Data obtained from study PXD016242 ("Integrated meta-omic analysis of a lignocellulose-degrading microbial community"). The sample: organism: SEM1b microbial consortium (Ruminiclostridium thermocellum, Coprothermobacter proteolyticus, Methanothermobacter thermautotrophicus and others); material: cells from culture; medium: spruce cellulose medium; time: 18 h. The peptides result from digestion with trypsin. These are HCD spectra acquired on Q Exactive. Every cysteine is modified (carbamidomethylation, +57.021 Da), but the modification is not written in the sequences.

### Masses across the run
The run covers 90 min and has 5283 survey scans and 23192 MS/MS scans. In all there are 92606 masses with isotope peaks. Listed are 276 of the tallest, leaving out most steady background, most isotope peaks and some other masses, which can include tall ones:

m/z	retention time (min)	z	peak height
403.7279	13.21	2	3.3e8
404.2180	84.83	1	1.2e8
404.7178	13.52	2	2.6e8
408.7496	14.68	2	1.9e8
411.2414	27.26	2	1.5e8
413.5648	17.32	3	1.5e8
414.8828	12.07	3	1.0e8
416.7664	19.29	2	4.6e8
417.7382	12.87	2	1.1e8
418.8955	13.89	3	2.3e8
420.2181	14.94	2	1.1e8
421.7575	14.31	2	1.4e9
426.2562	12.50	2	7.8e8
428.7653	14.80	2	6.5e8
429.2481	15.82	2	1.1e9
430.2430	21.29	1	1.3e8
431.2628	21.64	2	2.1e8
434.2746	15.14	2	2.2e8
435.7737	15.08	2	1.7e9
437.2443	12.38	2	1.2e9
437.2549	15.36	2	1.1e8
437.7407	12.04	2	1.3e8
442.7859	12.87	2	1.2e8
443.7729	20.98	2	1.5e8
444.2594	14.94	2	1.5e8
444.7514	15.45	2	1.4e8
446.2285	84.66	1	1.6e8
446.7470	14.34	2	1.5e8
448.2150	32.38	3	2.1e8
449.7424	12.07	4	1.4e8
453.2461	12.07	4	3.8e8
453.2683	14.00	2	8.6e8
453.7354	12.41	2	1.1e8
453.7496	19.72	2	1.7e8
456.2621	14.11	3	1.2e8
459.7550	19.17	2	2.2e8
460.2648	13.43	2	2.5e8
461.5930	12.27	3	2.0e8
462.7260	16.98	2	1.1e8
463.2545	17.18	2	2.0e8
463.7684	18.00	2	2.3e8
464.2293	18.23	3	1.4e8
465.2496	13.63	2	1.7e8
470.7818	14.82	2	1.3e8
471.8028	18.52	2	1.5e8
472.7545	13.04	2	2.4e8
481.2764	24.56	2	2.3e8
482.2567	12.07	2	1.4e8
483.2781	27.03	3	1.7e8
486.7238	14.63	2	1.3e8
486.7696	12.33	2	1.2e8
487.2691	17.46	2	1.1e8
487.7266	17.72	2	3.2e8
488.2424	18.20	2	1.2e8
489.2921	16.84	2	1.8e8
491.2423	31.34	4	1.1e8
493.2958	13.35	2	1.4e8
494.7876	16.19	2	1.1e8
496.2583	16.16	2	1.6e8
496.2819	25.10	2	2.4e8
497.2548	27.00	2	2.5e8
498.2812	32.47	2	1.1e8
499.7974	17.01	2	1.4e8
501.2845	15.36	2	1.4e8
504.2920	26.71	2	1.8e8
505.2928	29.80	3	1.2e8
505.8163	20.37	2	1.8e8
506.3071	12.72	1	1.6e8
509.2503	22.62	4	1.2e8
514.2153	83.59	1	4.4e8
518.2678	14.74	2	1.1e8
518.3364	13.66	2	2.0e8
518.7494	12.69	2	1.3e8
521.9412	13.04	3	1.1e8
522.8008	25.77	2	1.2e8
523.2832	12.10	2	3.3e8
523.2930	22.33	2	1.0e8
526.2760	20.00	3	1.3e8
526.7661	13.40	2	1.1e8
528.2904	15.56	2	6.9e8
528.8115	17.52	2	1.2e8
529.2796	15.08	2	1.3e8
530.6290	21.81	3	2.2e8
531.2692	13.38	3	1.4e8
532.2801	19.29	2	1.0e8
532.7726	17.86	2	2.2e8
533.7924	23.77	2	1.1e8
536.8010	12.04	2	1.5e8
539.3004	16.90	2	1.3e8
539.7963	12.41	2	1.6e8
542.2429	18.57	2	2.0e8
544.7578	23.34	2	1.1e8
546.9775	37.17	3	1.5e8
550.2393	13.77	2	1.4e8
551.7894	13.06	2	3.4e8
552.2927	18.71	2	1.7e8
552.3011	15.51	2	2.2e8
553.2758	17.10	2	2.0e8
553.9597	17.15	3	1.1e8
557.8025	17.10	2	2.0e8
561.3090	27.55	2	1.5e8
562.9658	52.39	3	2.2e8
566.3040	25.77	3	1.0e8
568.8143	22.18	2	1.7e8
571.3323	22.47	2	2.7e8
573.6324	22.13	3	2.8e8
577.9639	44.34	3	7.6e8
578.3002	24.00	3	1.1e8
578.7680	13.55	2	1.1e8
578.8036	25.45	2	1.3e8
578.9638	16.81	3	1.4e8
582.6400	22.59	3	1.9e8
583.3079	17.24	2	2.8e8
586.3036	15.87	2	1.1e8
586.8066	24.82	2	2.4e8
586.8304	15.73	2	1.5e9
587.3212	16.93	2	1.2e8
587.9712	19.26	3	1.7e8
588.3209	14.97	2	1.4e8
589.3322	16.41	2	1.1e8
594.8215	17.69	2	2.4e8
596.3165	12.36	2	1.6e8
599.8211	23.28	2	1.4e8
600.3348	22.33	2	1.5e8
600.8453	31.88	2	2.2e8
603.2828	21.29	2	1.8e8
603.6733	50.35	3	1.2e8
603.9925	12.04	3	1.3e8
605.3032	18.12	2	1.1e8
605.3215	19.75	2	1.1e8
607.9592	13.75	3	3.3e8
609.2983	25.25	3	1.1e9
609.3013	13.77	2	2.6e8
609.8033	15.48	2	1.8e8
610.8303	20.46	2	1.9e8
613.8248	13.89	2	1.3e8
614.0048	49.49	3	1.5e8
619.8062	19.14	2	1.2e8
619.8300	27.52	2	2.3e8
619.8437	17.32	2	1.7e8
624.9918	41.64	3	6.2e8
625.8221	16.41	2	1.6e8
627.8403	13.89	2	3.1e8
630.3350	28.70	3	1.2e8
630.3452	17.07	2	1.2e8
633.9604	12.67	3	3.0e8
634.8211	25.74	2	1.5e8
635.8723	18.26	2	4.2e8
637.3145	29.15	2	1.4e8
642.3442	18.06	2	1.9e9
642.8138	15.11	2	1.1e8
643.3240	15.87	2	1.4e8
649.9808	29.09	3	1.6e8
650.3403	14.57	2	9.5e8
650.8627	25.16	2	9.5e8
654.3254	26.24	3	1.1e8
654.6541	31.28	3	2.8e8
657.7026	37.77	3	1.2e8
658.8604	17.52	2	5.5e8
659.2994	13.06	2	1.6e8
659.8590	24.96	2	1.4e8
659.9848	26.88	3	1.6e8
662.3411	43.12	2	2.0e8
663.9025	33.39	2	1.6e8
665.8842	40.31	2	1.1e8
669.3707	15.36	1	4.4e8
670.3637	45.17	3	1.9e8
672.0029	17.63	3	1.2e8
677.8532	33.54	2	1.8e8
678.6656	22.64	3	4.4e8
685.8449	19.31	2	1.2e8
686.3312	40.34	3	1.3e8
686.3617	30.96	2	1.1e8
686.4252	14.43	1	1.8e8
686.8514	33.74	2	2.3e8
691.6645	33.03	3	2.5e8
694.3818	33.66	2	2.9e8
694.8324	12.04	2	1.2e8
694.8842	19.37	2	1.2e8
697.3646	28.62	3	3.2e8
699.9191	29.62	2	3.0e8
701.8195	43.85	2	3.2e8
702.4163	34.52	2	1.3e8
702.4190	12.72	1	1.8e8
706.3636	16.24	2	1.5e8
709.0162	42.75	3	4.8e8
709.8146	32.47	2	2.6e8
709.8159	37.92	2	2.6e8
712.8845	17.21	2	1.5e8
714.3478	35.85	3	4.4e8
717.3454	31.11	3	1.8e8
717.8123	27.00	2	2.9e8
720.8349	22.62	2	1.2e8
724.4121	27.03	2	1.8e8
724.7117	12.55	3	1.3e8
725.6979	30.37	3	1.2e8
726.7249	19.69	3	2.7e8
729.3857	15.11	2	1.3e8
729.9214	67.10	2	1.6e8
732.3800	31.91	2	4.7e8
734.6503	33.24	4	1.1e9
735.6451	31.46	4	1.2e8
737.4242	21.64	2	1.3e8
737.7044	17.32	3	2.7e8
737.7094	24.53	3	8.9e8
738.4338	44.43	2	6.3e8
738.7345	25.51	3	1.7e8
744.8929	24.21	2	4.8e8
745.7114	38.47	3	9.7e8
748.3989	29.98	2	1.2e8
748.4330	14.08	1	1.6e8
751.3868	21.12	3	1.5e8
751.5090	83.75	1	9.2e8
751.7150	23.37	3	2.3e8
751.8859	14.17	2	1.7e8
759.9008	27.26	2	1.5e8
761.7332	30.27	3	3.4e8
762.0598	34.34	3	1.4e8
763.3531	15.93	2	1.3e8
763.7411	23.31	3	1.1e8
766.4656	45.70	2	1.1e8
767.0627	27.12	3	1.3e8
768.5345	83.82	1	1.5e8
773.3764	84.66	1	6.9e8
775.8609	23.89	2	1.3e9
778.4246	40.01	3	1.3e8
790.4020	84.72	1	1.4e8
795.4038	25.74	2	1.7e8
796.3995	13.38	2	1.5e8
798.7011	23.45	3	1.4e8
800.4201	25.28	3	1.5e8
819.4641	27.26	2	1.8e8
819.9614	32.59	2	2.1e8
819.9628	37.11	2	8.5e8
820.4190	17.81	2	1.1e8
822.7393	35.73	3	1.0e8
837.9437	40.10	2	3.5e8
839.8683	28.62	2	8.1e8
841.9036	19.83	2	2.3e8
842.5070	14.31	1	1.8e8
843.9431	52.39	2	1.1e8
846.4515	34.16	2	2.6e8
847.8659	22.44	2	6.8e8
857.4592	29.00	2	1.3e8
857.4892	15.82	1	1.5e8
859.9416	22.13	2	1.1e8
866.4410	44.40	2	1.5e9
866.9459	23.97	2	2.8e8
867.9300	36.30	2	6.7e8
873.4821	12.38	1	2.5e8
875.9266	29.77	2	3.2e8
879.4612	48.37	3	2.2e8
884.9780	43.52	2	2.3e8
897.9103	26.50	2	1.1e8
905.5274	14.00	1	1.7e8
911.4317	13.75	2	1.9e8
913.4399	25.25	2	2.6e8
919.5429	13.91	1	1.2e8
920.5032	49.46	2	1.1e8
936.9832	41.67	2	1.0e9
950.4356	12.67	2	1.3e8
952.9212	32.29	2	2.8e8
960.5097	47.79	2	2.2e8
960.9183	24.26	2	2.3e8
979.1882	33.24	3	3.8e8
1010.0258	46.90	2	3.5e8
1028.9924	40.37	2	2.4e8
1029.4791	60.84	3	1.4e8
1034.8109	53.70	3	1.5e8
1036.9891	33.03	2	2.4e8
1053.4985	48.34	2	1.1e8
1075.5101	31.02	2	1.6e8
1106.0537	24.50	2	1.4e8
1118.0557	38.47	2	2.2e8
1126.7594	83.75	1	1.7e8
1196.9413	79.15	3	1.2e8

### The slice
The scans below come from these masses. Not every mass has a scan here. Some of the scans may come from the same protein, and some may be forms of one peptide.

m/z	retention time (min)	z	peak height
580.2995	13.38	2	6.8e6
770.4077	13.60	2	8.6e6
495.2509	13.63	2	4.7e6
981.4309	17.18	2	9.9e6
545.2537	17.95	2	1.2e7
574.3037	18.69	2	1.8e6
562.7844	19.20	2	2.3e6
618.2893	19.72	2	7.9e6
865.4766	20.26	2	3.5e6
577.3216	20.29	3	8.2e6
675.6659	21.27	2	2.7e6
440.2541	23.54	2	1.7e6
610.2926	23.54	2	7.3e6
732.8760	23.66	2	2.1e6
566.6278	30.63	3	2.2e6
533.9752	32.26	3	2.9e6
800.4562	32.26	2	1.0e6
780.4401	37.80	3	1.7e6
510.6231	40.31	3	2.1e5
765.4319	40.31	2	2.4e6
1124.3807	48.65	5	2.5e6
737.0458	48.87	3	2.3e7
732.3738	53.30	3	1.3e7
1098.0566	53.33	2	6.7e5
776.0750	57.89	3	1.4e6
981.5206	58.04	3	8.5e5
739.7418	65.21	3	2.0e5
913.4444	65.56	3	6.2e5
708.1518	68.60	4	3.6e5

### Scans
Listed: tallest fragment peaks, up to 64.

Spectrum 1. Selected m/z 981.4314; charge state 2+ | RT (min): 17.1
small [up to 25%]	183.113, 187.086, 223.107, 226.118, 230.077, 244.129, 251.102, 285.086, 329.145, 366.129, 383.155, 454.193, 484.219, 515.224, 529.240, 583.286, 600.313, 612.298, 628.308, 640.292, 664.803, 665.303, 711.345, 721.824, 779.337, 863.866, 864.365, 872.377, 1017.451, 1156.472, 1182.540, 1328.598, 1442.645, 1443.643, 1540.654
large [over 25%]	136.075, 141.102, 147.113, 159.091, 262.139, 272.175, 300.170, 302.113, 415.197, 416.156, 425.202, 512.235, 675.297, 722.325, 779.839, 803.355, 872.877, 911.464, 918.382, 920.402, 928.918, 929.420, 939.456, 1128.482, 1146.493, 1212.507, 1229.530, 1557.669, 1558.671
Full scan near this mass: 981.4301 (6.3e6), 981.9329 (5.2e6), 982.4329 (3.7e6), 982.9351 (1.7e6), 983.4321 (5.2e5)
Ranked matches: no confident match

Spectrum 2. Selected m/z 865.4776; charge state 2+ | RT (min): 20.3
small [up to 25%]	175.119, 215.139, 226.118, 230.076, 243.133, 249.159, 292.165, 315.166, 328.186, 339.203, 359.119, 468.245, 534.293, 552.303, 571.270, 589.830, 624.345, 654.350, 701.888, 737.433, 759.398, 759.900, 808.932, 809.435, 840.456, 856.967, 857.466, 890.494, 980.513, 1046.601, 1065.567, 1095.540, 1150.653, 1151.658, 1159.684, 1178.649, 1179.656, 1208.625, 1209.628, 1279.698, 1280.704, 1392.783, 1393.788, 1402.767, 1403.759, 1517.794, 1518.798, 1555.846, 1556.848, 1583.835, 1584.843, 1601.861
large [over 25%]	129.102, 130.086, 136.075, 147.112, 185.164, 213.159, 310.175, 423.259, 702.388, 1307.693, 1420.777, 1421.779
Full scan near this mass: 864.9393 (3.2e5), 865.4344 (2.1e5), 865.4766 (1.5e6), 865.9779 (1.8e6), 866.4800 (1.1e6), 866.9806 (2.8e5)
Ranked matches:
#1 LVDNEIRPQLELYK (99%)
Source protein: DUF438 domain-containing protein (Cthe_1509, A3DFK8, Acetivibrio thermocellus)
Peak annotations: 147.112: y1+, 310.175: y2+, 423.259: y3+, 552.303: y4+, 890.494: y7+, 1046.601: y8+, 1159.684: y9+, 1402.767: y11+, 701.888: y11++, 1517.794: y12+, 759.398: y12++, 808.932: y13++, 213.159: b2+, 328.186: b3+, 571.270: b5+, 840.456: b7+, 1065.567: b9+, 1178.649: b10+, 589.830: b10++, 1307.693: b11+, 654.350: b11++, 1420.777: b12+, 1583.835: b13+, 129.102: y1-H2O+, 130.086: y1-NH3+, 292.165: y2-H2O+, 534.293: y4-H2O+, 1403.759: b12-NH3+, 185.164: a2+, 1150.653: a10+, 1279.698: a11+, 1392.783: a12+, 1555.846: a13+, 856.967: prec-NH3++, 215.139: int EI-CO, 226.118: int PQ, 230.076: int DN, 243.133: int EI, 339.203: int PQL, 359.119: int DNE, 468.245: int PQLE, 136.075: Imm-Y, 702.388: y11++ M+1, 759.900: y12++ M+1, 809.435: y13++ M+1, 857.466: prec-NH3++ M+1, 1151.658: a10+ M+1, 1179.656: b10+ M+1, 1280.704: a11+ M+1, 1393.788: a12+ M+1, 1421.779: b12+ M+1, 1518.798: y12+ M+1, 1556.848: a13+ M+1, 1584.843: b13+ M+1

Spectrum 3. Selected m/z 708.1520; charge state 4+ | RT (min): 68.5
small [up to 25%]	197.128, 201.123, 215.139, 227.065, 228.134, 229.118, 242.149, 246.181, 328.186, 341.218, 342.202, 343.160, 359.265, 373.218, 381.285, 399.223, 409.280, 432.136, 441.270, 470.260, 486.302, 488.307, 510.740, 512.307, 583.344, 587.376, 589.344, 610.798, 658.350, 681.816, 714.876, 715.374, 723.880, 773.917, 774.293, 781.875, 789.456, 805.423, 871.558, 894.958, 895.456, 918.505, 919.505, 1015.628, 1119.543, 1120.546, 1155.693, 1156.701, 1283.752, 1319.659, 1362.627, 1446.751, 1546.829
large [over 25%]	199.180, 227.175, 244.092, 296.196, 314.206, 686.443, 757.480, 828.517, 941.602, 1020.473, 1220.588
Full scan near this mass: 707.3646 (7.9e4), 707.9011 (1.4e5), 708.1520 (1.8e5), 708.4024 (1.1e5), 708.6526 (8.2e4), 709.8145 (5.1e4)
Ranked matches: no reliable match
Part of the spectrum fits: FGFEETTYLLLFGDLPTR/3 at m/z 707.03, with 373.218: y3+, 486.302: y4+, 658.350: y6+, 805.423: y7+, 918.505: y8+

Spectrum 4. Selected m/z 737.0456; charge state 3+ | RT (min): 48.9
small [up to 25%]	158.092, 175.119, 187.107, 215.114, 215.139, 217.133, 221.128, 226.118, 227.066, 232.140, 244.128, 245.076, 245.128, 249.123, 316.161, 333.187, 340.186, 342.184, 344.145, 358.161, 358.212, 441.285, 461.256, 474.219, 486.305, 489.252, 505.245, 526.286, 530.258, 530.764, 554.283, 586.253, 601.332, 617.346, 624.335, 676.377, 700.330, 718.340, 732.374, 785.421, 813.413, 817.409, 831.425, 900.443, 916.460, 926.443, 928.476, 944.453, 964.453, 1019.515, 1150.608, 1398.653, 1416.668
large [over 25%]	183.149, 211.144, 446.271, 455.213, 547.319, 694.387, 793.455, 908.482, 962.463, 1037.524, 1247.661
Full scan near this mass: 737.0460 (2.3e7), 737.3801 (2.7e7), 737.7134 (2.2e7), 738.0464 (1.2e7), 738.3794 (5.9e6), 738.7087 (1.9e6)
Ranked matches: no peptide assigned

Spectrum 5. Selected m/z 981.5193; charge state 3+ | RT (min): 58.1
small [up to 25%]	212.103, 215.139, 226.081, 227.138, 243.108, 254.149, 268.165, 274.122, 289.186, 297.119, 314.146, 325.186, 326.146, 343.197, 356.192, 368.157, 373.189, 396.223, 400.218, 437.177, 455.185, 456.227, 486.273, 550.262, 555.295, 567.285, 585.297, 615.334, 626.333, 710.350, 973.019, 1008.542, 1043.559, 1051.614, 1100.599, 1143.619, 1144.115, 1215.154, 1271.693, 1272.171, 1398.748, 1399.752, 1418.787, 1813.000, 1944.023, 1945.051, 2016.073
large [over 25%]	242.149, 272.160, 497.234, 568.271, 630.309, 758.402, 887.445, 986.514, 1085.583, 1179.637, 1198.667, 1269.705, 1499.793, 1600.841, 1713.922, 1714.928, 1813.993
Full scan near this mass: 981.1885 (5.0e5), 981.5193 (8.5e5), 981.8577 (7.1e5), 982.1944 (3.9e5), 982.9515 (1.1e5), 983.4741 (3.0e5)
Ranked matches:
#1 SALQNAASIAAMVLTTEALVVEKPEQEK isolated at M+1 (95%)
Source protein: Chaperonin GroEL (groEL, B5Y894, Coprothermobacter proteolyticus)
Peak annotations: 630.309: y5+, 758.402: y6+, 887.445: y7+, 986.514: y8+, 1085.583: y9+, 1198.667: y10+, 1269.705: y11+, 1398.748: y12+, 1499.793: y13+, 1600.841: y14+, 1713.922: y15+, 1813.000: y16+, 1944.023: y17+, 1043.559: y19++, 1143.619: y21++, 272.160: b3+, 400.218: b4+, 585.297: b6+, 254.149: b3-H2O+, 497.234: b5-NH3+, 567.285: b6-H2O+, 568.271: b6-NH3+, 215.139: int LT, 242.149: int LQ, 243.108: int QN, 274.122: int AAM, 314.146: int QNA, 343.197: int AASI, 356.192: int LQN, 373.189: int AAMV, 1144.115: y21++ M+1, 1399.752: y12+ M+1, 1714.928: y15+ M+1, 1813.993: y16+ M+1

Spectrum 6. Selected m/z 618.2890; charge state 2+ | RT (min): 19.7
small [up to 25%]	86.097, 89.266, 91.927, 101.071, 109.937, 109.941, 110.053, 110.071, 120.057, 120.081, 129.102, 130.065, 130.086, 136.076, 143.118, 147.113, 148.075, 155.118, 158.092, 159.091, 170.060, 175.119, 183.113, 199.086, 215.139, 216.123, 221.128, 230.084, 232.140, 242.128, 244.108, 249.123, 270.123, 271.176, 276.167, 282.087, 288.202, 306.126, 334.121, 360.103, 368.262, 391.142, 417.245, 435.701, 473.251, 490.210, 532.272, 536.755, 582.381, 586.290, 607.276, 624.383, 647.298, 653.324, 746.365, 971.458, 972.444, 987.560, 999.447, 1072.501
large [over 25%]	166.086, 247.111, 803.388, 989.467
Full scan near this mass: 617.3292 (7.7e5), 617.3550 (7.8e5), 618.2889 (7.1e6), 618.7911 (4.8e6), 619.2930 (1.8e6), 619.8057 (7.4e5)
Ranked matches:
#1 VM(ox)WGVDDEIR (99%)
Source protein: DUF438 domain-containing protein (Cthe_1509, A3DFK8, Acetivibrio thermocellus)
Peak annotations: 175.119: y1+, 288.202: y2+, 417.245: y3+, 532.272: y4+, 647.298: y5+, 746.365: y6+, 803.388: y7+, 989.467: y8+, 247.111: b2+, 490.210: b4+, 158.092: y1-NH3+, 271.176: y2-NH3+, 971.458: y8-H2O+, 972.444: y8-NH3+, 1072.501: y9-CH4SO+, 183.113: b2-CH4SO+, 586.290: prec-CH4SO++, 244.108: int WG, 306.126: int M(ox)W-CO, 334.121: int M(ox)W, 360.103: int DDE, 391.142: int M(ox)WG, 86.097: Imm-L/I, 159.091: Imm-W

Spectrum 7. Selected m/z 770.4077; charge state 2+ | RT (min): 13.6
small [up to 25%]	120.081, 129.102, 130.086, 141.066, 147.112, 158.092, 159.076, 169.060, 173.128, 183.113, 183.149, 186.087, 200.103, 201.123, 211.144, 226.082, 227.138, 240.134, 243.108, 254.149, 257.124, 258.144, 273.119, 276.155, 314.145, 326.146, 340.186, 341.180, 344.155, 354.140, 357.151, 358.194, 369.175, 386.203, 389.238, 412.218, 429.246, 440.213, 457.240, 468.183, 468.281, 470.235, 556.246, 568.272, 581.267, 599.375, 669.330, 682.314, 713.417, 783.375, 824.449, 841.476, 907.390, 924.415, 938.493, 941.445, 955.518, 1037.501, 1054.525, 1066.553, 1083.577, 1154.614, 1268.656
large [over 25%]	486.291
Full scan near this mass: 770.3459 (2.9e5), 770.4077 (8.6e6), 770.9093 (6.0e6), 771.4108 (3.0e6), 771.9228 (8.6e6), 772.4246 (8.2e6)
Ranked matches:
#1 LSANAQNQNIPLEK (99%)
Source protein: DUF438 domain-containing protein (Cthe_1509, A3DFK8, Acetivibrio thermocellus)
Peak annotations: 147.112: y1+, 276.155: y2+, 389.238: y3+, 486.291: y4+, 599.375: y5+, 713.417: y6+, 841.476: y7+, 955.518: y8+, 1083.577: y9+, 1154.614: y10+, 1268.656: y11+, 201.123: b2+, 386.203: b4+, 457.240: b5+, 941.445: b9+, 1054.525: b10+, 129.102: y1-H2O+, 130.086: y1-NH3+, 258.144: y2-H2O+, 468.281: y4-H2O+, 824.449: y7-NH3+, 938.493: y8-NH3+, 1066.553: y9-NH3+, 183.113: b2-H2O+, 254.149: b3-H2O+, 369.175: b4-NH3+, 440.213: b5-NH3+, 568.272: b6-NH3+, 682.314: b7-NH3+, 924.415: b9-NH3+, 1037.501: b10-NH3+, 173.128: a2+, 429.246: a5+, 141.066: int SA-H2O, 158.092: int AN-CO, 159.076: int SA, 183.149: int IP-CO, 186.087: int AN, 200.103: int AQ, 211.144: int IP, 243.108: int QN, 257.124: int ANA, 273.119: int SAN, 314.145: int NAQ, 340.186: int PLE, 344.155: int SANA, 357.151: int NQN, 470.235: int NQNI

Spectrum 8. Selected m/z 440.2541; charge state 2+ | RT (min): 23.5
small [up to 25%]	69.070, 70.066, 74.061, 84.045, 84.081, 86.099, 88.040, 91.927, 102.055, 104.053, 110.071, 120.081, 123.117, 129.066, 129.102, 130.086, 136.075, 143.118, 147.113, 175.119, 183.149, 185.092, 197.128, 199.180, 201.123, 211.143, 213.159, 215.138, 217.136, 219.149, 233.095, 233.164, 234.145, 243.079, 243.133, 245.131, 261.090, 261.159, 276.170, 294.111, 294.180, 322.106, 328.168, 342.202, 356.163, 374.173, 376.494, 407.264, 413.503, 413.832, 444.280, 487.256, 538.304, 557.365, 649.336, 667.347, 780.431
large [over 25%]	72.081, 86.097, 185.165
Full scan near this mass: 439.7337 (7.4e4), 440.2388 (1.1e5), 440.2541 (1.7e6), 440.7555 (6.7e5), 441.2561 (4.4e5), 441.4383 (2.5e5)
Ranked matches:
#1 VIEMIFK (99%)
Source protein: DUF438 domain-containing protein (Cthe_1509, A3DFK8, Acetivibrio thermocellus)
Peak annotations: 147.113: y1+, 294.180: y2+, 407.264: y3+, 538.304: y4+, 667.347: y5+, 780.431: y6+, 213.159: b2+, 342.202: b3+, 129.102: y1-H2O+, 130.086: y1-NH3+, 276.170: y2-H2O+, 649.336: y5-H2O+, 185.165: a2+, 215.138: int IE-CO, 217.136: int MI-CO, 233.095: int EM-CO, 233.164: int IF-CO, 243.079: int EM-H2O, 243.133: int IE, 245.131: int MI, 261.090: int EM, 261.159: int IF, 356.163: int IEM-H2O, 374.173: int IEM, 487.256: int IEMI, 72.081: Imm-V, 84.045: Imm-E-H2O, 84.081: Imm-K-NH3, 86.097: Imm-L/I, 102.055: Imm-E, 104.053: Imm-M, 120.081: Imm-F

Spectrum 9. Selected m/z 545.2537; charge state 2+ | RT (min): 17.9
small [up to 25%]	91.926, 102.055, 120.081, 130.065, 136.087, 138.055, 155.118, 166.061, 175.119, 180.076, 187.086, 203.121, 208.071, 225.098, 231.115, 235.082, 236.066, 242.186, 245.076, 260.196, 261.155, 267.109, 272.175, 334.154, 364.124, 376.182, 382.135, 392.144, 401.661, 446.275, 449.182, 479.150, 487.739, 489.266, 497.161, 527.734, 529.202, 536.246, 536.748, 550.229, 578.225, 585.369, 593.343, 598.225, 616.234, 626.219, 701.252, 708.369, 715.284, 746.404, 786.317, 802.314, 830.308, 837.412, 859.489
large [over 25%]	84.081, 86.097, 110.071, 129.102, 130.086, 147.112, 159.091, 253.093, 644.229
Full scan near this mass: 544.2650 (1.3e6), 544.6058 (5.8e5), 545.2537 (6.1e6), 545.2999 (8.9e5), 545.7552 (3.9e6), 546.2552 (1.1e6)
Ranked matches:
#1 DHEDFWIK (99%)
Source protein: DUF438 domain-containing protein (Cthe_1509, A3DFK8, Acetivibrio thermocellus)
Peak annotations: 147.112: y1+, 260.196: y2+, 446.275: y3+, 593.343: y4+, 708.369: y5+, 837.412: y6+, 487.739: y7++, 253.093: b2+, 382.135: b3+, 497.161: b4+, 644.229: b5+, 830.308: b6+, 129.102: y1-H2O+, 130.086: y1-NH3+, 242.186: y2-H2O+, 235.082: b2-H2O+, 364.124: b3-H2O+, 479.150: b4-H2O+, 626.219: b5-H2O+, 225.098: a2+, 616.234: a5+, 802.314: a6+, 536.246: prec-H2O++, 245.076: int ED, 267.109: int HE, 334.154: int FW, 392.144: int EDF, 449.182: int DFW, 529.202: int HEDF, 578.225: int EDFW, 84.081: Imm-K-NH3, 86.097: Imm-L/I, 102.055: Imm-E, 110.071: Imm-H, 120.081: Imm-F, 159.091: Imm-W, 536.748: prec-H2O++ M+1

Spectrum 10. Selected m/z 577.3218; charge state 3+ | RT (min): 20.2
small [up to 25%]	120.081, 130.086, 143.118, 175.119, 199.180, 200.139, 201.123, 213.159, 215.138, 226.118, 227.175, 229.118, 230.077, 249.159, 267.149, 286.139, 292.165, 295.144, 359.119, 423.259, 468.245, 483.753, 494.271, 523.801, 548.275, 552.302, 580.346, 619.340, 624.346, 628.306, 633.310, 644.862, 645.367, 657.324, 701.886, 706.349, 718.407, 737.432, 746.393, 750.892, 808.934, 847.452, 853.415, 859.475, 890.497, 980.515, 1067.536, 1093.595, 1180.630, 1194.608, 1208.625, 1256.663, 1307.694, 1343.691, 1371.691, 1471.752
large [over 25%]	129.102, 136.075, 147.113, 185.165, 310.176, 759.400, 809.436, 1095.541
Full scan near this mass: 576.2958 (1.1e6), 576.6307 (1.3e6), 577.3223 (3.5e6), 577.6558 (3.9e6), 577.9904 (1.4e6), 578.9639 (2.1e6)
Same neutral mass as scan 2, in a different charge state and at about the same time. The peaks in common include scan 2's y1+, y2+, y3+, y4+, y7+, y11++, y12++ and y13++.
Ranked matches:
#1 LVDNEIRPQLELYK (99%)
Source protein: DUF438 domain-containing protein (Cthe_1509, A3DFK8, Acetivibrio thermocellus)
Peak annotations: 147.113: y1+, 310.176: y2+, 423.259: y3+, 552.302: y4+, 890.497: y7+, 523.801: y8++, 580.346: y9++, 644.862: y10++, 701.886: y11++, 759.400: y12++, 808.934: y13++, 213.159: b2+, 1307.694: b11+, 129.102: y1-H2O+, 130.086: y1-NH3+, 292.165: y2-H2O+, 750.892: y12-NH3++, 185.165: a2+, 226.118: int PQ, 230.077: int DN, 359.119: int DNE, 468.245: int PQLE, 136.075: Imm-Y, 645.367: y10++ M+1, 809.436: y13++ M+1

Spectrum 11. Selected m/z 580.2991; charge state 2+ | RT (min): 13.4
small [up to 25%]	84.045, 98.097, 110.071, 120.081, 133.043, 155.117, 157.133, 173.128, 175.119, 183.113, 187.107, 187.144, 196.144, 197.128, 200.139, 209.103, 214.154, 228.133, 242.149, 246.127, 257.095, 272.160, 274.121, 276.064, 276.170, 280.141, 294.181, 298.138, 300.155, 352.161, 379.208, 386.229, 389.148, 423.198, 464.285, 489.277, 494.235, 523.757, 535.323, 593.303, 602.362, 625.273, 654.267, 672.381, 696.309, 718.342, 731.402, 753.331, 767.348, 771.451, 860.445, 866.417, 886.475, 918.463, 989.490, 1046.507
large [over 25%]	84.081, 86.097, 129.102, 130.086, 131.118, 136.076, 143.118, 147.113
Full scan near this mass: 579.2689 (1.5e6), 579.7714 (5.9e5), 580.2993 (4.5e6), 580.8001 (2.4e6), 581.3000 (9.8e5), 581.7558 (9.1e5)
Ranked matches:
#1 LCDVHAAVFK (99%)
Source protein: DUF438 domain-containing protein (Cthe_1509, A3DFK8, Acetivibrio thermocellus)
Peak annotations: 147.113: y1+, 294.181: y2+, 464.285: y4+, 535.323: y5+, 672.381: y6+, 771.451: y7+, 386.229: y7++, 886.475: y8+, 1046.507: y9+, 523.757: y9++, 274.121: b2+, 389.148: b3+, 625.273: b5+, 696.309: b6+, 767.348: b7+, 866.417: b8+, 129.102: y1-H2O+, 130.086: y1-NH3+, 276.170: y2-H2O+, 246.127: a2+, 209.103: int HA, 242.149: int AAV, 276.064: int CD, 280.141: int HAA, 352.161: int DVH, 379.208: int VHAA, 423.198: int DVHA, 84.081: Imm-K-NH3, 86.097: Imm-L/I, 110.071: Imm-H, 120.081: Imm-F, 133.043: Imm-C(cam)

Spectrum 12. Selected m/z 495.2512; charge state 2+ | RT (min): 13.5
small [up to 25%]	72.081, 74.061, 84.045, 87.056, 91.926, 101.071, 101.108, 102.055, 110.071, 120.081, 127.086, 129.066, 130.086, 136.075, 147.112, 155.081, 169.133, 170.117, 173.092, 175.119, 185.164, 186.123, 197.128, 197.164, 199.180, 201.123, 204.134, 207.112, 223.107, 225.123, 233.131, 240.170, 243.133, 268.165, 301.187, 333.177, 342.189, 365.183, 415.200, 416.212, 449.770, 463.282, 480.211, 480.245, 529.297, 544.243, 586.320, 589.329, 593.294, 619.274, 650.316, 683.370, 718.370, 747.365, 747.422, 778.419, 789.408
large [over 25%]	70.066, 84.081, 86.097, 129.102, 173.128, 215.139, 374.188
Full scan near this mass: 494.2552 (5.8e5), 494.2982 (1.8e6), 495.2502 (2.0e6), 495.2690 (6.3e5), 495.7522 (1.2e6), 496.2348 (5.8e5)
Ranked matches:
#1 EIPGIM(ox)EGK (99%)
Source protein: Putative K(+)-stimulated pyrophosphate-energized sodium pump (hppA, A0A1H3A186, Tepidimicrobium xylanilyticum)
Peak annotations: 147.112: y1+, 204.134: y2+, 333.177: y3+, 480.211: y4+, 593.294: y5+, 650.316: y6+, 747.365: y7+, 374.188: y7++, 243.133: b2+, 129.102: y1-H2O+, 130.086: y1-NH3+, 186.123: y2-H2O+, 416.212: y4-CH4SO+, 529.297: y5-CH4SO+, 586.320: y6-CH4SO+, 683.370: y7-CH4SO+, 342.189: y7-CH4SO++, 365.183: y7-H2O++, 225.123: b2-H2O+, 102.055: a1+, 215.139: a2+, 127.086: int PG-CO, 155.081: int PG, 268.165: int IPG, 415.200: int PGIM(ox), 544.243: int PGIM(ox)E, 70.066: Imm-P, 84.045: Imm-E-H2O, 84.081: Imm-K-NH3, 86.097: Imm-L/I, 101.108: Imm-K

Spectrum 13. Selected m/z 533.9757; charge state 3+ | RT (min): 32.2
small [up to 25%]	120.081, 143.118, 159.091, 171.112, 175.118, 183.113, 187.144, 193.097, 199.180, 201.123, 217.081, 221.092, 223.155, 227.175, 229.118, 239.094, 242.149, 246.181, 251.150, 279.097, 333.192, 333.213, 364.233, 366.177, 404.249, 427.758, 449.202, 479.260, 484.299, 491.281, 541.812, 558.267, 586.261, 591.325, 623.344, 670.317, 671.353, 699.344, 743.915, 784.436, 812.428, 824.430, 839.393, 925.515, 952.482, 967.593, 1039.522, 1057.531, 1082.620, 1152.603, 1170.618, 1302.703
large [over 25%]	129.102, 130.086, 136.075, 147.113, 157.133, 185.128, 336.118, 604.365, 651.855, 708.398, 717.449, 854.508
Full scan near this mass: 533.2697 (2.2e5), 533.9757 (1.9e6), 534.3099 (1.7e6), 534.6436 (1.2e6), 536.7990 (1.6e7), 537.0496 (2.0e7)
Ranked matches:
#1 LALGYDLHLLSASVK (99%)
Source protein: FAD dependent pyridine nucleotide-disulfide oxidoreductase family protein (Cst_c24490, L7VRY4, Thermoclostridium stercorarium)
Peak annotations: 147.113: y1+, 246.181: y2+, 333.213: y3+, 404.249: y4+, 491.281: y5+, 604.365: y6+, 717.449: y7+, 854.508: y8+, 427.758: y8++, 967.593: y9+, 484.299: y9++, 1082.620: y10+, 541.812: y10++, 623.344: y11++, 1302.703: y12+, 651.855: y12++, 708.398: y13++, 743.915: y14++, 185.128: b2+, 129.102: y1-H2O+, 130.086: y1-NH3+, 157.133: a2+, 143.118: int LG-CO, 171.112: int LG, 183.113: int LS-H2O, 193.097: int GY-CO, 199.180: int LL-CO, 201.123: int LS, 221.092: int GY, 223.155: int LH-CO, 227.175: int LL, 229.118: int DL, 242.149: int ALG, 251.150: int LH, 279.097: int YD, 336.118: int GYD, 364.233: int LHL, 366.177: int DLH, 449.202: int LGYD, 479.260: int DLHL, 136.075: Imm-Y

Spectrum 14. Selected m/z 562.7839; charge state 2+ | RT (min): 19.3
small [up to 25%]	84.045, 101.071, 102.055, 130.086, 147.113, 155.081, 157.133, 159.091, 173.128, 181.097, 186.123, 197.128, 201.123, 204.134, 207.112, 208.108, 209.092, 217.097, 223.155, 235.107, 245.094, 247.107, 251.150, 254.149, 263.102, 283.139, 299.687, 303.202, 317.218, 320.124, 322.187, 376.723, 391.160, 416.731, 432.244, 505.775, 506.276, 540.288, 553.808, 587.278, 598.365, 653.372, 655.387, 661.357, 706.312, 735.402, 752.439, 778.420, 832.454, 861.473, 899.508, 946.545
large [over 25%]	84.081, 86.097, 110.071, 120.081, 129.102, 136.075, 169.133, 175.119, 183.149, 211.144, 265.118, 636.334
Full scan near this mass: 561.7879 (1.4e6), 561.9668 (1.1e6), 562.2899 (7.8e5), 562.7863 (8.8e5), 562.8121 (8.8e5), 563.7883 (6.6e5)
Ranked matches:
#1 EYPVGFDAVK (99%)
Source protein: Chaperonin GroEL (groEL, B5Y894, Coprothermobacter proteolyticus)
Peak annotations: 147.113: y1+, 317.218: y3+, 432.244: y4+, 636.334: y6+, 735.402: y7+, 832.454: y8+, 416.731: y8++, 129.102: y1-H2O+, 130.086: y1-NH3+, 102.055: a1+, 265.118: a2+, 254.149: int PVG, 320.124: int GFD, 391.160: int GFDA, 587.278: int PVGFDA, 84.045: Imm-E-H2O, 84.081: Imm-K-NH3, 120.081: Imm-F, 136.075: Imm-Y

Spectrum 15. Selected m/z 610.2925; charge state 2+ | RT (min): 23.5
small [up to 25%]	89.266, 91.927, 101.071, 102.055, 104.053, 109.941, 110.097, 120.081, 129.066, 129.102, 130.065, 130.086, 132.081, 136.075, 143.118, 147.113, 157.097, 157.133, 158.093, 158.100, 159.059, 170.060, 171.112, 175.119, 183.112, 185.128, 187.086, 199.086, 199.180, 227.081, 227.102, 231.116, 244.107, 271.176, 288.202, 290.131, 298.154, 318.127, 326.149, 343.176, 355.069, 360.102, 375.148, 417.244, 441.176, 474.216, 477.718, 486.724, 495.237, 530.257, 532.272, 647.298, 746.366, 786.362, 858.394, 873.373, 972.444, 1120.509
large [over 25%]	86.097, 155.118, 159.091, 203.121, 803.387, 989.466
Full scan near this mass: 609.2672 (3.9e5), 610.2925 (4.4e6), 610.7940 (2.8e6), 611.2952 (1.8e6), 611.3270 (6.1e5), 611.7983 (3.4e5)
Relative to scan 6, the neutral mass is about 15.99 Da lighter. Recurring here: scan 6's y1+, y2+, y3+, y4+, y5+, y6+, y7+ and y8+. Moved by the same mass: scan 6's b2+ to 231.116, b4+ to 474.216.
Ranked matches:
#1 VMWGVDDEIR (99%)
Source protein: DUF438 domain-containing protein (Cthe_1509, A3DFK8, Acetivibrio thermocellus)
Peak annotations: 175.119: y1+, 288.202: y2+, 417.244: y3+, 532.272: y4+, 647.298: y5+, 746.366: y6+, 803.387: y7+, 989.466: y8+, 495.237: y8++, 1120.509: y9+, 231.116: b2+, 474.216: b4+, 158.093: y1-NH3+, 271.176: y2-NH3+, 786.362: y7-NH3+, 972.444: y8-NH3+, 486.724: y8-NH3++, 203.121: a2+, 129.102: int GV-CO, 157.097: int GV, 244.107: int WG, 290.131: int MW-CO, 318.127: int MW, 343.176: int WGV, 360.102: int DDE, 375.148: int MWG, 86.097: Imm-L/I, 102.055: Imm-E, 104.053: Imm-M, 159.091: Imm-W

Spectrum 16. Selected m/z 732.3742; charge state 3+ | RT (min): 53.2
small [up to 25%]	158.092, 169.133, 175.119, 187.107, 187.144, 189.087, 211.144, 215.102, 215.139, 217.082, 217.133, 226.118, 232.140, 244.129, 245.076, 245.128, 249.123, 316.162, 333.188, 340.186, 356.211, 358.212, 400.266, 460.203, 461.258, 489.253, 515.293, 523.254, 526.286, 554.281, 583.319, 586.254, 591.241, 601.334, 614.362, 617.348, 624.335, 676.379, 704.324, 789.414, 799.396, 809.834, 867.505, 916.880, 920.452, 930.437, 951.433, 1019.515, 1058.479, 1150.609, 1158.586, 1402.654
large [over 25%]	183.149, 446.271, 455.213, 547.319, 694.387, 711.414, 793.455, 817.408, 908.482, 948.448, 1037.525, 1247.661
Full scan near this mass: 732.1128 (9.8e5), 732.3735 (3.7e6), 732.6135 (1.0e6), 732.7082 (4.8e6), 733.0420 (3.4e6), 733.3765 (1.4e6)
Ranked matches:
#1 DTDKPFLMPIEDVFTITGR (99%)
Source protein: Elongation factor Tu (tufA, F4LRF2, Tepidanaerobacter acetatoxydans)
Peak annotations: 175.119: y1+, 232.140: y2+, 333.188: y3+, 446.271: y4+, 547.319: y5+, 694.387: y6+, 793.455: y7+, 908.482: y8+, 1037.525: y9+, 1150.609: y10+, 1247.661: y11+, 624.335: y11++, 217.082: b2+, 460.203: b4+, 704.324: b6+, 817.408: b7+, 948.448: b8+, 523.254: b9++, 1158.586: b10+, 1402.654: b12+, 158.092: y1-NH3+, 316.162: y3-NH3+, 676.379: y6-H2O+, 1019.515: y9-H2O+, 799.396: b7-H2O+, 930.437: b8-H2O+, 189.087: a2+, 789.414: a7+, 920.452: a8+, 183.149: int PI-CO, 187.107: int DV-CO, 187.144: int TI-CO, 211.144: int PI, 215.102: int DV, 215.139: int TI, 217.133: int PF-CO, 244.129: int DK, 245.076: int ED, 245.128: int PF, 249.123: int FT, 340.186: int PIE, 358.212: int PFL, 455.213: int PIED, 489.253: int PFLM, 554.281: int PIEDV

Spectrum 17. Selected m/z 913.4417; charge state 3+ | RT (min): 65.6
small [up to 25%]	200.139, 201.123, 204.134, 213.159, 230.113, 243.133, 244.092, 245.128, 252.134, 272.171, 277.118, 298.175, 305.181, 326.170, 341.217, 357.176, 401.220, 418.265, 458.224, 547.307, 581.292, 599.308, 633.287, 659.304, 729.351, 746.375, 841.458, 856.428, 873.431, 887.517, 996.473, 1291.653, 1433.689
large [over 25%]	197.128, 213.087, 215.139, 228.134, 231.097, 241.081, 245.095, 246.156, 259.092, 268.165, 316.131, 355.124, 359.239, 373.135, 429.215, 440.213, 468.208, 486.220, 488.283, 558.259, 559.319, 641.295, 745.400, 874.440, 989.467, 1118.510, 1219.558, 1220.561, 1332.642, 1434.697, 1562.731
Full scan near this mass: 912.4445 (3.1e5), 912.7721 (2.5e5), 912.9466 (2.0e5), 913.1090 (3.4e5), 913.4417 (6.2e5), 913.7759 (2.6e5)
Ranked matches:
#1 EENILFPM(ox)ALETLTEDEWAEIAR isolated at M+2 (98%)
Source protein: DUF438 domain-containing protein (Cthe_1509, A3DFK8, Acetivibrio thermocellus)
Peak annotations: 246.156: y2+, 359.239: y3+, 488.283: y4+, 559.319: y5+, 745.400: y6+, 874.440: y7+, 989.467: y8+, 1118.510: y9+, 1219.558: y10+, 1332.642: y11+, 1433.689: y12+, 1562.731: y13+, 259.092: b2+, 373.135: b3+, 486.220: b4+, 599.308: b5+, 746.375: b6+, 856.428: y7-H2O+, 429.215: y7-NH3++, 241.081: b2-H2O+, 355.124: b3-H2O+, 468.208: b4-H2O+, 581.292: b5-H2O+, 729.351: b6-NH3+, 231.097: a2+, 458.224: a4+, 197.128: int TL-H2O, 200.139: int NI-CO, 215.139: int TL, 228.134: int NI, 243.133: int LE, 244.092: int EN, 245.095: int PM(ox), 245.128: int FP, 316.131: int EW, 341.217: int NIL, 357.176: int ENI, 558.259: int PM(ox)ALE, 659.304: int PM(ox)ALET, 1220.561: y10+ M+1, 1434.697: y12+ M+1

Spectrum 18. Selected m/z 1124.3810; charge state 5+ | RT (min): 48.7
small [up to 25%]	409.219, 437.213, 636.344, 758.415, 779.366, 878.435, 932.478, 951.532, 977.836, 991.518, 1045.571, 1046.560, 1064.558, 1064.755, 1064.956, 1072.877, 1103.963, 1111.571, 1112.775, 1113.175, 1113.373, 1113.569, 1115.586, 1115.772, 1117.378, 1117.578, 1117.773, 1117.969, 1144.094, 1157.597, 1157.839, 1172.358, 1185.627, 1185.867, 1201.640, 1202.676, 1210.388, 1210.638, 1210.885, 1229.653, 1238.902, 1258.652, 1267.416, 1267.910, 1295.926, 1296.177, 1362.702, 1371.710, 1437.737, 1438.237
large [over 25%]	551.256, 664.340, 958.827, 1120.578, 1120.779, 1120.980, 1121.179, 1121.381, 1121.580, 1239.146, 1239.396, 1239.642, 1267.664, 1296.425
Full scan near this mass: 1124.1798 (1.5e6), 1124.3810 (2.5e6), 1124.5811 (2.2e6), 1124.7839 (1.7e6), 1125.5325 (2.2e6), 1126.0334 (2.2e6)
Ranked matches: no confident match

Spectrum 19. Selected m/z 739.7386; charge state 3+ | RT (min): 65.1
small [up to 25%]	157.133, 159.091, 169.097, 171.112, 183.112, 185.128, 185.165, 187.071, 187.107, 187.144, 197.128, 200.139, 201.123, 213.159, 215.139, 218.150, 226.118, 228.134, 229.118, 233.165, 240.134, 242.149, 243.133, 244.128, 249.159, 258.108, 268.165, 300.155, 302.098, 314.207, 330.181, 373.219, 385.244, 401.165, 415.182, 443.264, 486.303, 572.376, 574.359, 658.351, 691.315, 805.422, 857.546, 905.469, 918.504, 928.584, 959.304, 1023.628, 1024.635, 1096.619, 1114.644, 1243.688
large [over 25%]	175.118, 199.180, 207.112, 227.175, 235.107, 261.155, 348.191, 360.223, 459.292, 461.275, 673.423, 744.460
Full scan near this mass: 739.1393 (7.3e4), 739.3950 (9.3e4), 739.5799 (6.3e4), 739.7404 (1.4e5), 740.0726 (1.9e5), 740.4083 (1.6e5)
Ranked matches:
#1 SFLLIADDVEGEALATLVVNK (99%)
Source protein: Chaperonin GroEL (groEL, B5Y894, Coprothermobacter proteolyticus)
Peak annotations: 261.155: y2+, 360.223: y3+, 459.292: y4+, 572.376: y5+, 673.423: y6+, 744.460: y7+, 857.546: y8+, 928.584: y9+, 1114.644: y11+, 1243.688: y12+, 235.107: b2+, 348.191: b3+, 461.275: b4+, 574.359: b5+, 244.128: y2-NH3+, 330.181: b3-H2O+, 443.264: b4-H2O+, 207.112: a2+, 157.133: int IA-CO, 185.128: int IA, 185.165: int LV-CO, 187.071: int AD, 187.144: int TL-CO, 197.128: int TL-H2O, 199.180: int LL-CO, 201.123: int VE-CO, 213.159: int LV, 215.139: int TL, 227.175: int LL, 229.118: int VE, 258.108: int GEA, 300.155: int IAD, 302.098: int ADD, 314.207: int TLV, 385.244: int ATLV, 401.165: int ADDV, 415.182: int IADD

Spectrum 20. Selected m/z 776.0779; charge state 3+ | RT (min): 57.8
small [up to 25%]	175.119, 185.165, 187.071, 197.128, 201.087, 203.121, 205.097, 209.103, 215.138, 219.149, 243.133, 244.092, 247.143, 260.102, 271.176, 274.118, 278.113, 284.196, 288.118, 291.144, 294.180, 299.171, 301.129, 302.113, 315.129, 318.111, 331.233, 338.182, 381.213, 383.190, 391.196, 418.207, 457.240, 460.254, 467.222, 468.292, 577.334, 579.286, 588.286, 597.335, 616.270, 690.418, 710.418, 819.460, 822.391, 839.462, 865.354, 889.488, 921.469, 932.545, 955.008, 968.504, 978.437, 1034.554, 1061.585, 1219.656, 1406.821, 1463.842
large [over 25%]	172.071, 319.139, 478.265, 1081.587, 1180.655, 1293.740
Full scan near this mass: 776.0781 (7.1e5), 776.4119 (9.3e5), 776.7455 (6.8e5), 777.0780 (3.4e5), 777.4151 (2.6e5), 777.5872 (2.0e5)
Ranked matches:
#1 NGFVMGEGAGILVLEELEHALK (75%)
Peak annotations: 331.233: y3+, 468.292: y4+, 597.335: y5+, 299.171: y5++, 710.418: y6+, 839.462: y7+, 968.504: y8+, 1081.587: y9+, 1180.655: y10+, 1293.740: y11+, 1406.821: y12+, 1463.842: y13+, 889.488: y17++, 955.008: y18++, 172.071: b2+, 319.139: b3+, 418.207: b4+, 301.129: b3-H2O+, 302.113: b3-NH3+, 291.144: a3+, 187.071: int GE, 205.097: int GF, 209.103: int HA, 215.138: int LE-CO, 219.149: int FV-CO, 243.133: int LE, 244.092: int GEG, 247.143: int FV, 284.196: int GIL, 315.129: int GEGA, 318.111: int MGE

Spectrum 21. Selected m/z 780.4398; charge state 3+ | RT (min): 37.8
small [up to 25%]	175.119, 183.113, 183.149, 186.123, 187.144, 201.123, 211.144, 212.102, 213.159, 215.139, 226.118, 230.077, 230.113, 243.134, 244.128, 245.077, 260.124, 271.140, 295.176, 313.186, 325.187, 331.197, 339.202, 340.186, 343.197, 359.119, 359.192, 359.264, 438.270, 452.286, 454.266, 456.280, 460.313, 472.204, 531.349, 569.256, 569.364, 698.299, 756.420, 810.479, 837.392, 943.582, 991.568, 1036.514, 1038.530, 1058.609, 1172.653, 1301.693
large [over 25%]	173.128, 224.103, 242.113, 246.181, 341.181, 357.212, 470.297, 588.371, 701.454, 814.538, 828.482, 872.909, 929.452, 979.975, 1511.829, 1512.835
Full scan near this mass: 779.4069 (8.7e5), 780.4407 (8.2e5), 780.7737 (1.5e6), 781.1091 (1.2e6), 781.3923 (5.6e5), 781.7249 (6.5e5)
Ranked matches:
#1 ASTVLDKLPLENDELIGATIVK (99%)
Source protein: Chaperonin GroEL (groEL, B5Y894, Coprothermobacter proteolyticus)
Peak annotations: 246.181: y2+, 359.264: y3+, 460.313: y4+, 531.349: y5+, 588.371: y6+, 701.454: y7+, 814.538: y8+, 943.582: y9+, 1058.609: y10+, 1172.653: y11+, 1301.693: y12+, 1511.829: y14+, 756.420: y14++, 260.124: b3+, 359.192: b4+, 828.482: b8+, 242.113: b3-H2O+, 341.181: b4-H2O+, 454.266: b5-H2O+, 331.197: a4+, 212.102: int GAT-H2O, 230.113: int GAT, 340.186: int PLE, 343.197: int IGAT, 357.212: int LDK, 359.119: int END, 456.280: int VLDK, 470.297: int LDKL, 472.204: int LEND, 569.256: int PLEND, 698.299: int PLENDE, 1512.835: y14+ M+1

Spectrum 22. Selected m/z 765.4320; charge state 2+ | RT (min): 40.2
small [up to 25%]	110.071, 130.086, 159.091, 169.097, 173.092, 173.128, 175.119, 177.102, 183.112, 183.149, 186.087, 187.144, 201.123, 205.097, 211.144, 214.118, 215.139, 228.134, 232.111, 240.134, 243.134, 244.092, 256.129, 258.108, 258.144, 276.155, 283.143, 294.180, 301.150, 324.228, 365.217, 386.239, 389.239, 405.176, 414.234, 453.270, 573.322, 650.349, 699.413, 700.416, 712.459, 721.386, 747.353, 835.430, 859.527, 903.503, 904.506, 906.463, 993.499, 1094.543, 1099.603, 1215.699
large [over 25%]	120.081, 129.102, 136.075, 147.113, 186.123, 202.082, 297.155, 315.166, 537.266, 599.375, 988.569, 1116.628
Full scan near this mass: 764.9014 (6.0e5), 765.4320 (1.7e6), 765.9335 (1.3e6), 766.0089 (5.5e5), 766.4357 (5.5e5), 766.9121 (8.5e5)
Ranked matches:
#1 ISNVQEFLPLLEK (99%)
Source protein: Chaperonin GroEL (groEL, B5Y894, Coprothermobacter proteolyticus)
Peak annotations: 147.113: y1+, 276.155: y2+, 389.239: y3+, 599.375: y5+, 712.459: y6+, 859.527: y7+, 988.569: y8+, 1116.628: y9+, 1215.699: y10+, 201.123: b2+, 315.166: b3+, 414.234: b4+, 129.102: y1-H2O+, 130.086: y1-NH3+, 258.144: y2-H2O+, 1099.603: y9-NH3+, 183.112: b2-H2O+, 297.155: b3-H2O+, 173.128: a2+, 386.239: a4+, 183.149: int LP-CO, 186.123: int NV-CO, 202.082: int SN, 211.144: int LP, 214.118: int NV, 215.139: int LE-CO, 228.134: int VQ, 243.134: int LE, 258.108: int QE, 301.150: int SNV, 324.228: int LPL, 405.176: int QEF, 453.270: int PLLE, 120.081: Imm-F

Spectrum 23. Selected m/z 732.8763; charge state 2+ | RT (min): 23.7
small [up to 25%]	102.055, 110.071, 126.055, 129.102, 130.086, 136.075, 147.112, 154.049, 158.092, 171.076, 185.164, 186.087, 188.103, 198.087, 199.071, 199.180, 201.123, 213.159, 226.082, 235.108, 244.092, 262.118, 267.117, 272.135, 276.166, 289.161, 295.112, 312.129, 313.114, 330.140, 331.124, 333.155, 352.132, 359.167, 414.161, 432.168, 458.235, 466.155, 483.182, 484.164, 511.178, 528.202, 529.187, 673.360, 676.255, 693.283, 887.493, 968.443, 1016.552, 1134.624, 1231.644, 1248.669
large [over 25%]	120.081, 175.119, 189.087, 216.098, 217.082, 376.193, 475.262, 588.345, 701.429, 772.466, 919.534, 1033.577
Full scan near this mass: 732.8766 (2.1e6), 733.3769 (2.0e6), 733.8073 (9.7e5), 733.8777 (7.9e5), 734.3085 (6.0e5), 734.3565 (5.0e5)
Ranked matches:
#1 SQ(deam)NTNFALLVSNR (90%)
#2 SQN(deam)TNFALLVSNR (10%)
The fragments leave the site open.
Source protein: FAD dependent pyridine nucleotide-disulfide oxidoreductase family protein (Cst_c24490, L7VRY4, Thermoclostridium stercorarium)
Peak annotations for the first candidate: 175.119: y1+, 289.161: y2+, 376.193: y3+, 475.262: y4+, 588.345: y5+, 701.429: y6+, 772.466: y7+, 919.534: y8+, 1033.577: y9+, 1134.624: y10+, 1248.669: y11+, 217.082: b2+, 331.124: b3+, 432.168: b4+, 693.283: b6+, 158.092: y1-NH3+, 272.135: y2-NH3+, 359.167: y3-NH3+, 458.235: y4-NH3+, 1016.552: y9-NH3+, 1231.644: y11-NH3+, 199.071: b2-H2O+, 313.114: b3-H2O+, 414.161: b4-H2O+, 528.202: b5-H2O+, 529.187: b5-NH3+, 676.255: b6-NH3+, 189.087: a2+, 185.164: int LV-CO, 188.103: int NT-CO, 198.087: int NT-H2O, 213.159: int LV, 216.098: int NT, 244.092: int Q(deam)N, 262.118: int NF, 312.129: int NTN-H2O, 330.140: int NTN, 333.155: int NFA, 120.081: Imm-F

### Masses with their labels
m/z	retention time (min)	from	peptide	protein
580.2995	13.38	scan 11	LCDVHAAVFK	DUF438 domain-containing protein (A3DFK8)
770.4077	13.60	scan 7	LSANAQNQNIPLEK	DUF438 domain-containing protein (A3DFK8)
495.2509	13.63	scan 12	EIPGIM(ox)EGK	hppA
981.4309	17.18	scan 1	unknown	-
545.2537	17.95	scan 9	DHEDFWIK	DUF438 domain-containing protein (A3DFK8)
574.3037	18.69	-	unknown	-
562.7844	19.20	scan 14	EYPVGFDAVK	groEL
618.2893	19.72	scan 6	VM(ox)WGVDDEIR	DUF438 domain-containing protein (A3DFK8)
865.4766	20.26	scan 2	LVDNEIRPQLELYK	DUF438 domain-containing protein (A3DFK8)
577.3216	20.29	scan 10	LVDNEIRPQLELYK	DUF438 domain-containing protein (A3DFK8)
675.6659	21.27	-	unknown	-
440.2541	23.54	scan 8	VIEMIFK	DUF438 domain-containing protein (A3DFK8)
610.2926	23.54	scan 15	VMWGVDDEIR	DUF438 domain-containing protein (A3DFK8)
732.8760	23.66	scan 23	SQ(deam)NTNFALLVSNR (site uncertain)	FAD dependent pyridine nucleotide-disulfide oxidoreductase family protein (L7VRY4)
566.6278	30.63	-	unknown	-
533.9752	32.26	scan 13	LALGYDLHLLSASVK	FAD dependent pyridine nucleotide-disulfide oxidoreductase family protein (L7VRY4)
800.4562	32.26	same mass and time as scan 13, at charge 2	LALGYDLHLLSASVK	FAD dependent pyridine nucleotide-disulfide oxidoreductase family protein (L7VRY4)
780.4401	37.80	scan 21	ASTVLDKLPLENDELIGATIVK	groEL
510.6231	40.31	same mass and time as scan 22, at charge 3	ISNVQEFLPLLEK	groEL
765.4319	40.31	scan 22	ISNVQEFLPLLEK	groEL
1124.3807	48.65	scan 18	unknown	-
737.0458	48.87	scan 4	unknown	-
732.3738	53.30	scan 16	DTDKPFLMPIEDVFTITGR	tufA
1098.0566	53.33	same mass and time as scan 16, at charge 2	DTDKPFLMPIEDVFTITGR	tufA
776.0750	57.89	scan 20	NGFVMGEGAGILVLEELEHALK (uncertain)	-
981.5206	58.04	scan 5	SALQNAASIAAMVLTTEALVVEKPEQEK isolated at M+1	groEL
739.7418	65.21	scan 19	SFLLIADDVEGEALATLVVNK	groEL
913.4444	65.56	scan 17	EENILFPM(ox)ALETLTEDEWAEIAR isolated at M+2	DUF438 domain-containing protein (A3DFK8)
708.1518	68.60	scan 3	unknown	-

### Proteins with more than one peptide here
- Scans 2, 6, 7, 8, 9, 10, 11, 15 and 17: 7 peptides of DUF438 domain-containing protein (Cthe_1509, A3DFK8, Acetivibrio thermocellus). These scans cover residues 67-76, 109-122, 169-178, 188-201, 209-238 and 358-365 of its 411 residues.
- Scans 5, 14, 19, 21 and 22: 5 peptides of Chaperonin GroEL (groEL, B5Y894, Coprothermobacter proteolyticus). These scans cover residues 226-238, 245-265, 421-442, 471-480 and 500-527 of its 537 residues.
- Scans 13 and 23: 2 peptides of FAD dependent pyridine nucleotide-disulfide oxidoreductase family protein (Cst_c24490, L7VRY4, Thermoclostridium stercorarium). These scans cover residues 133-147 and 300-312 of its 464 residues.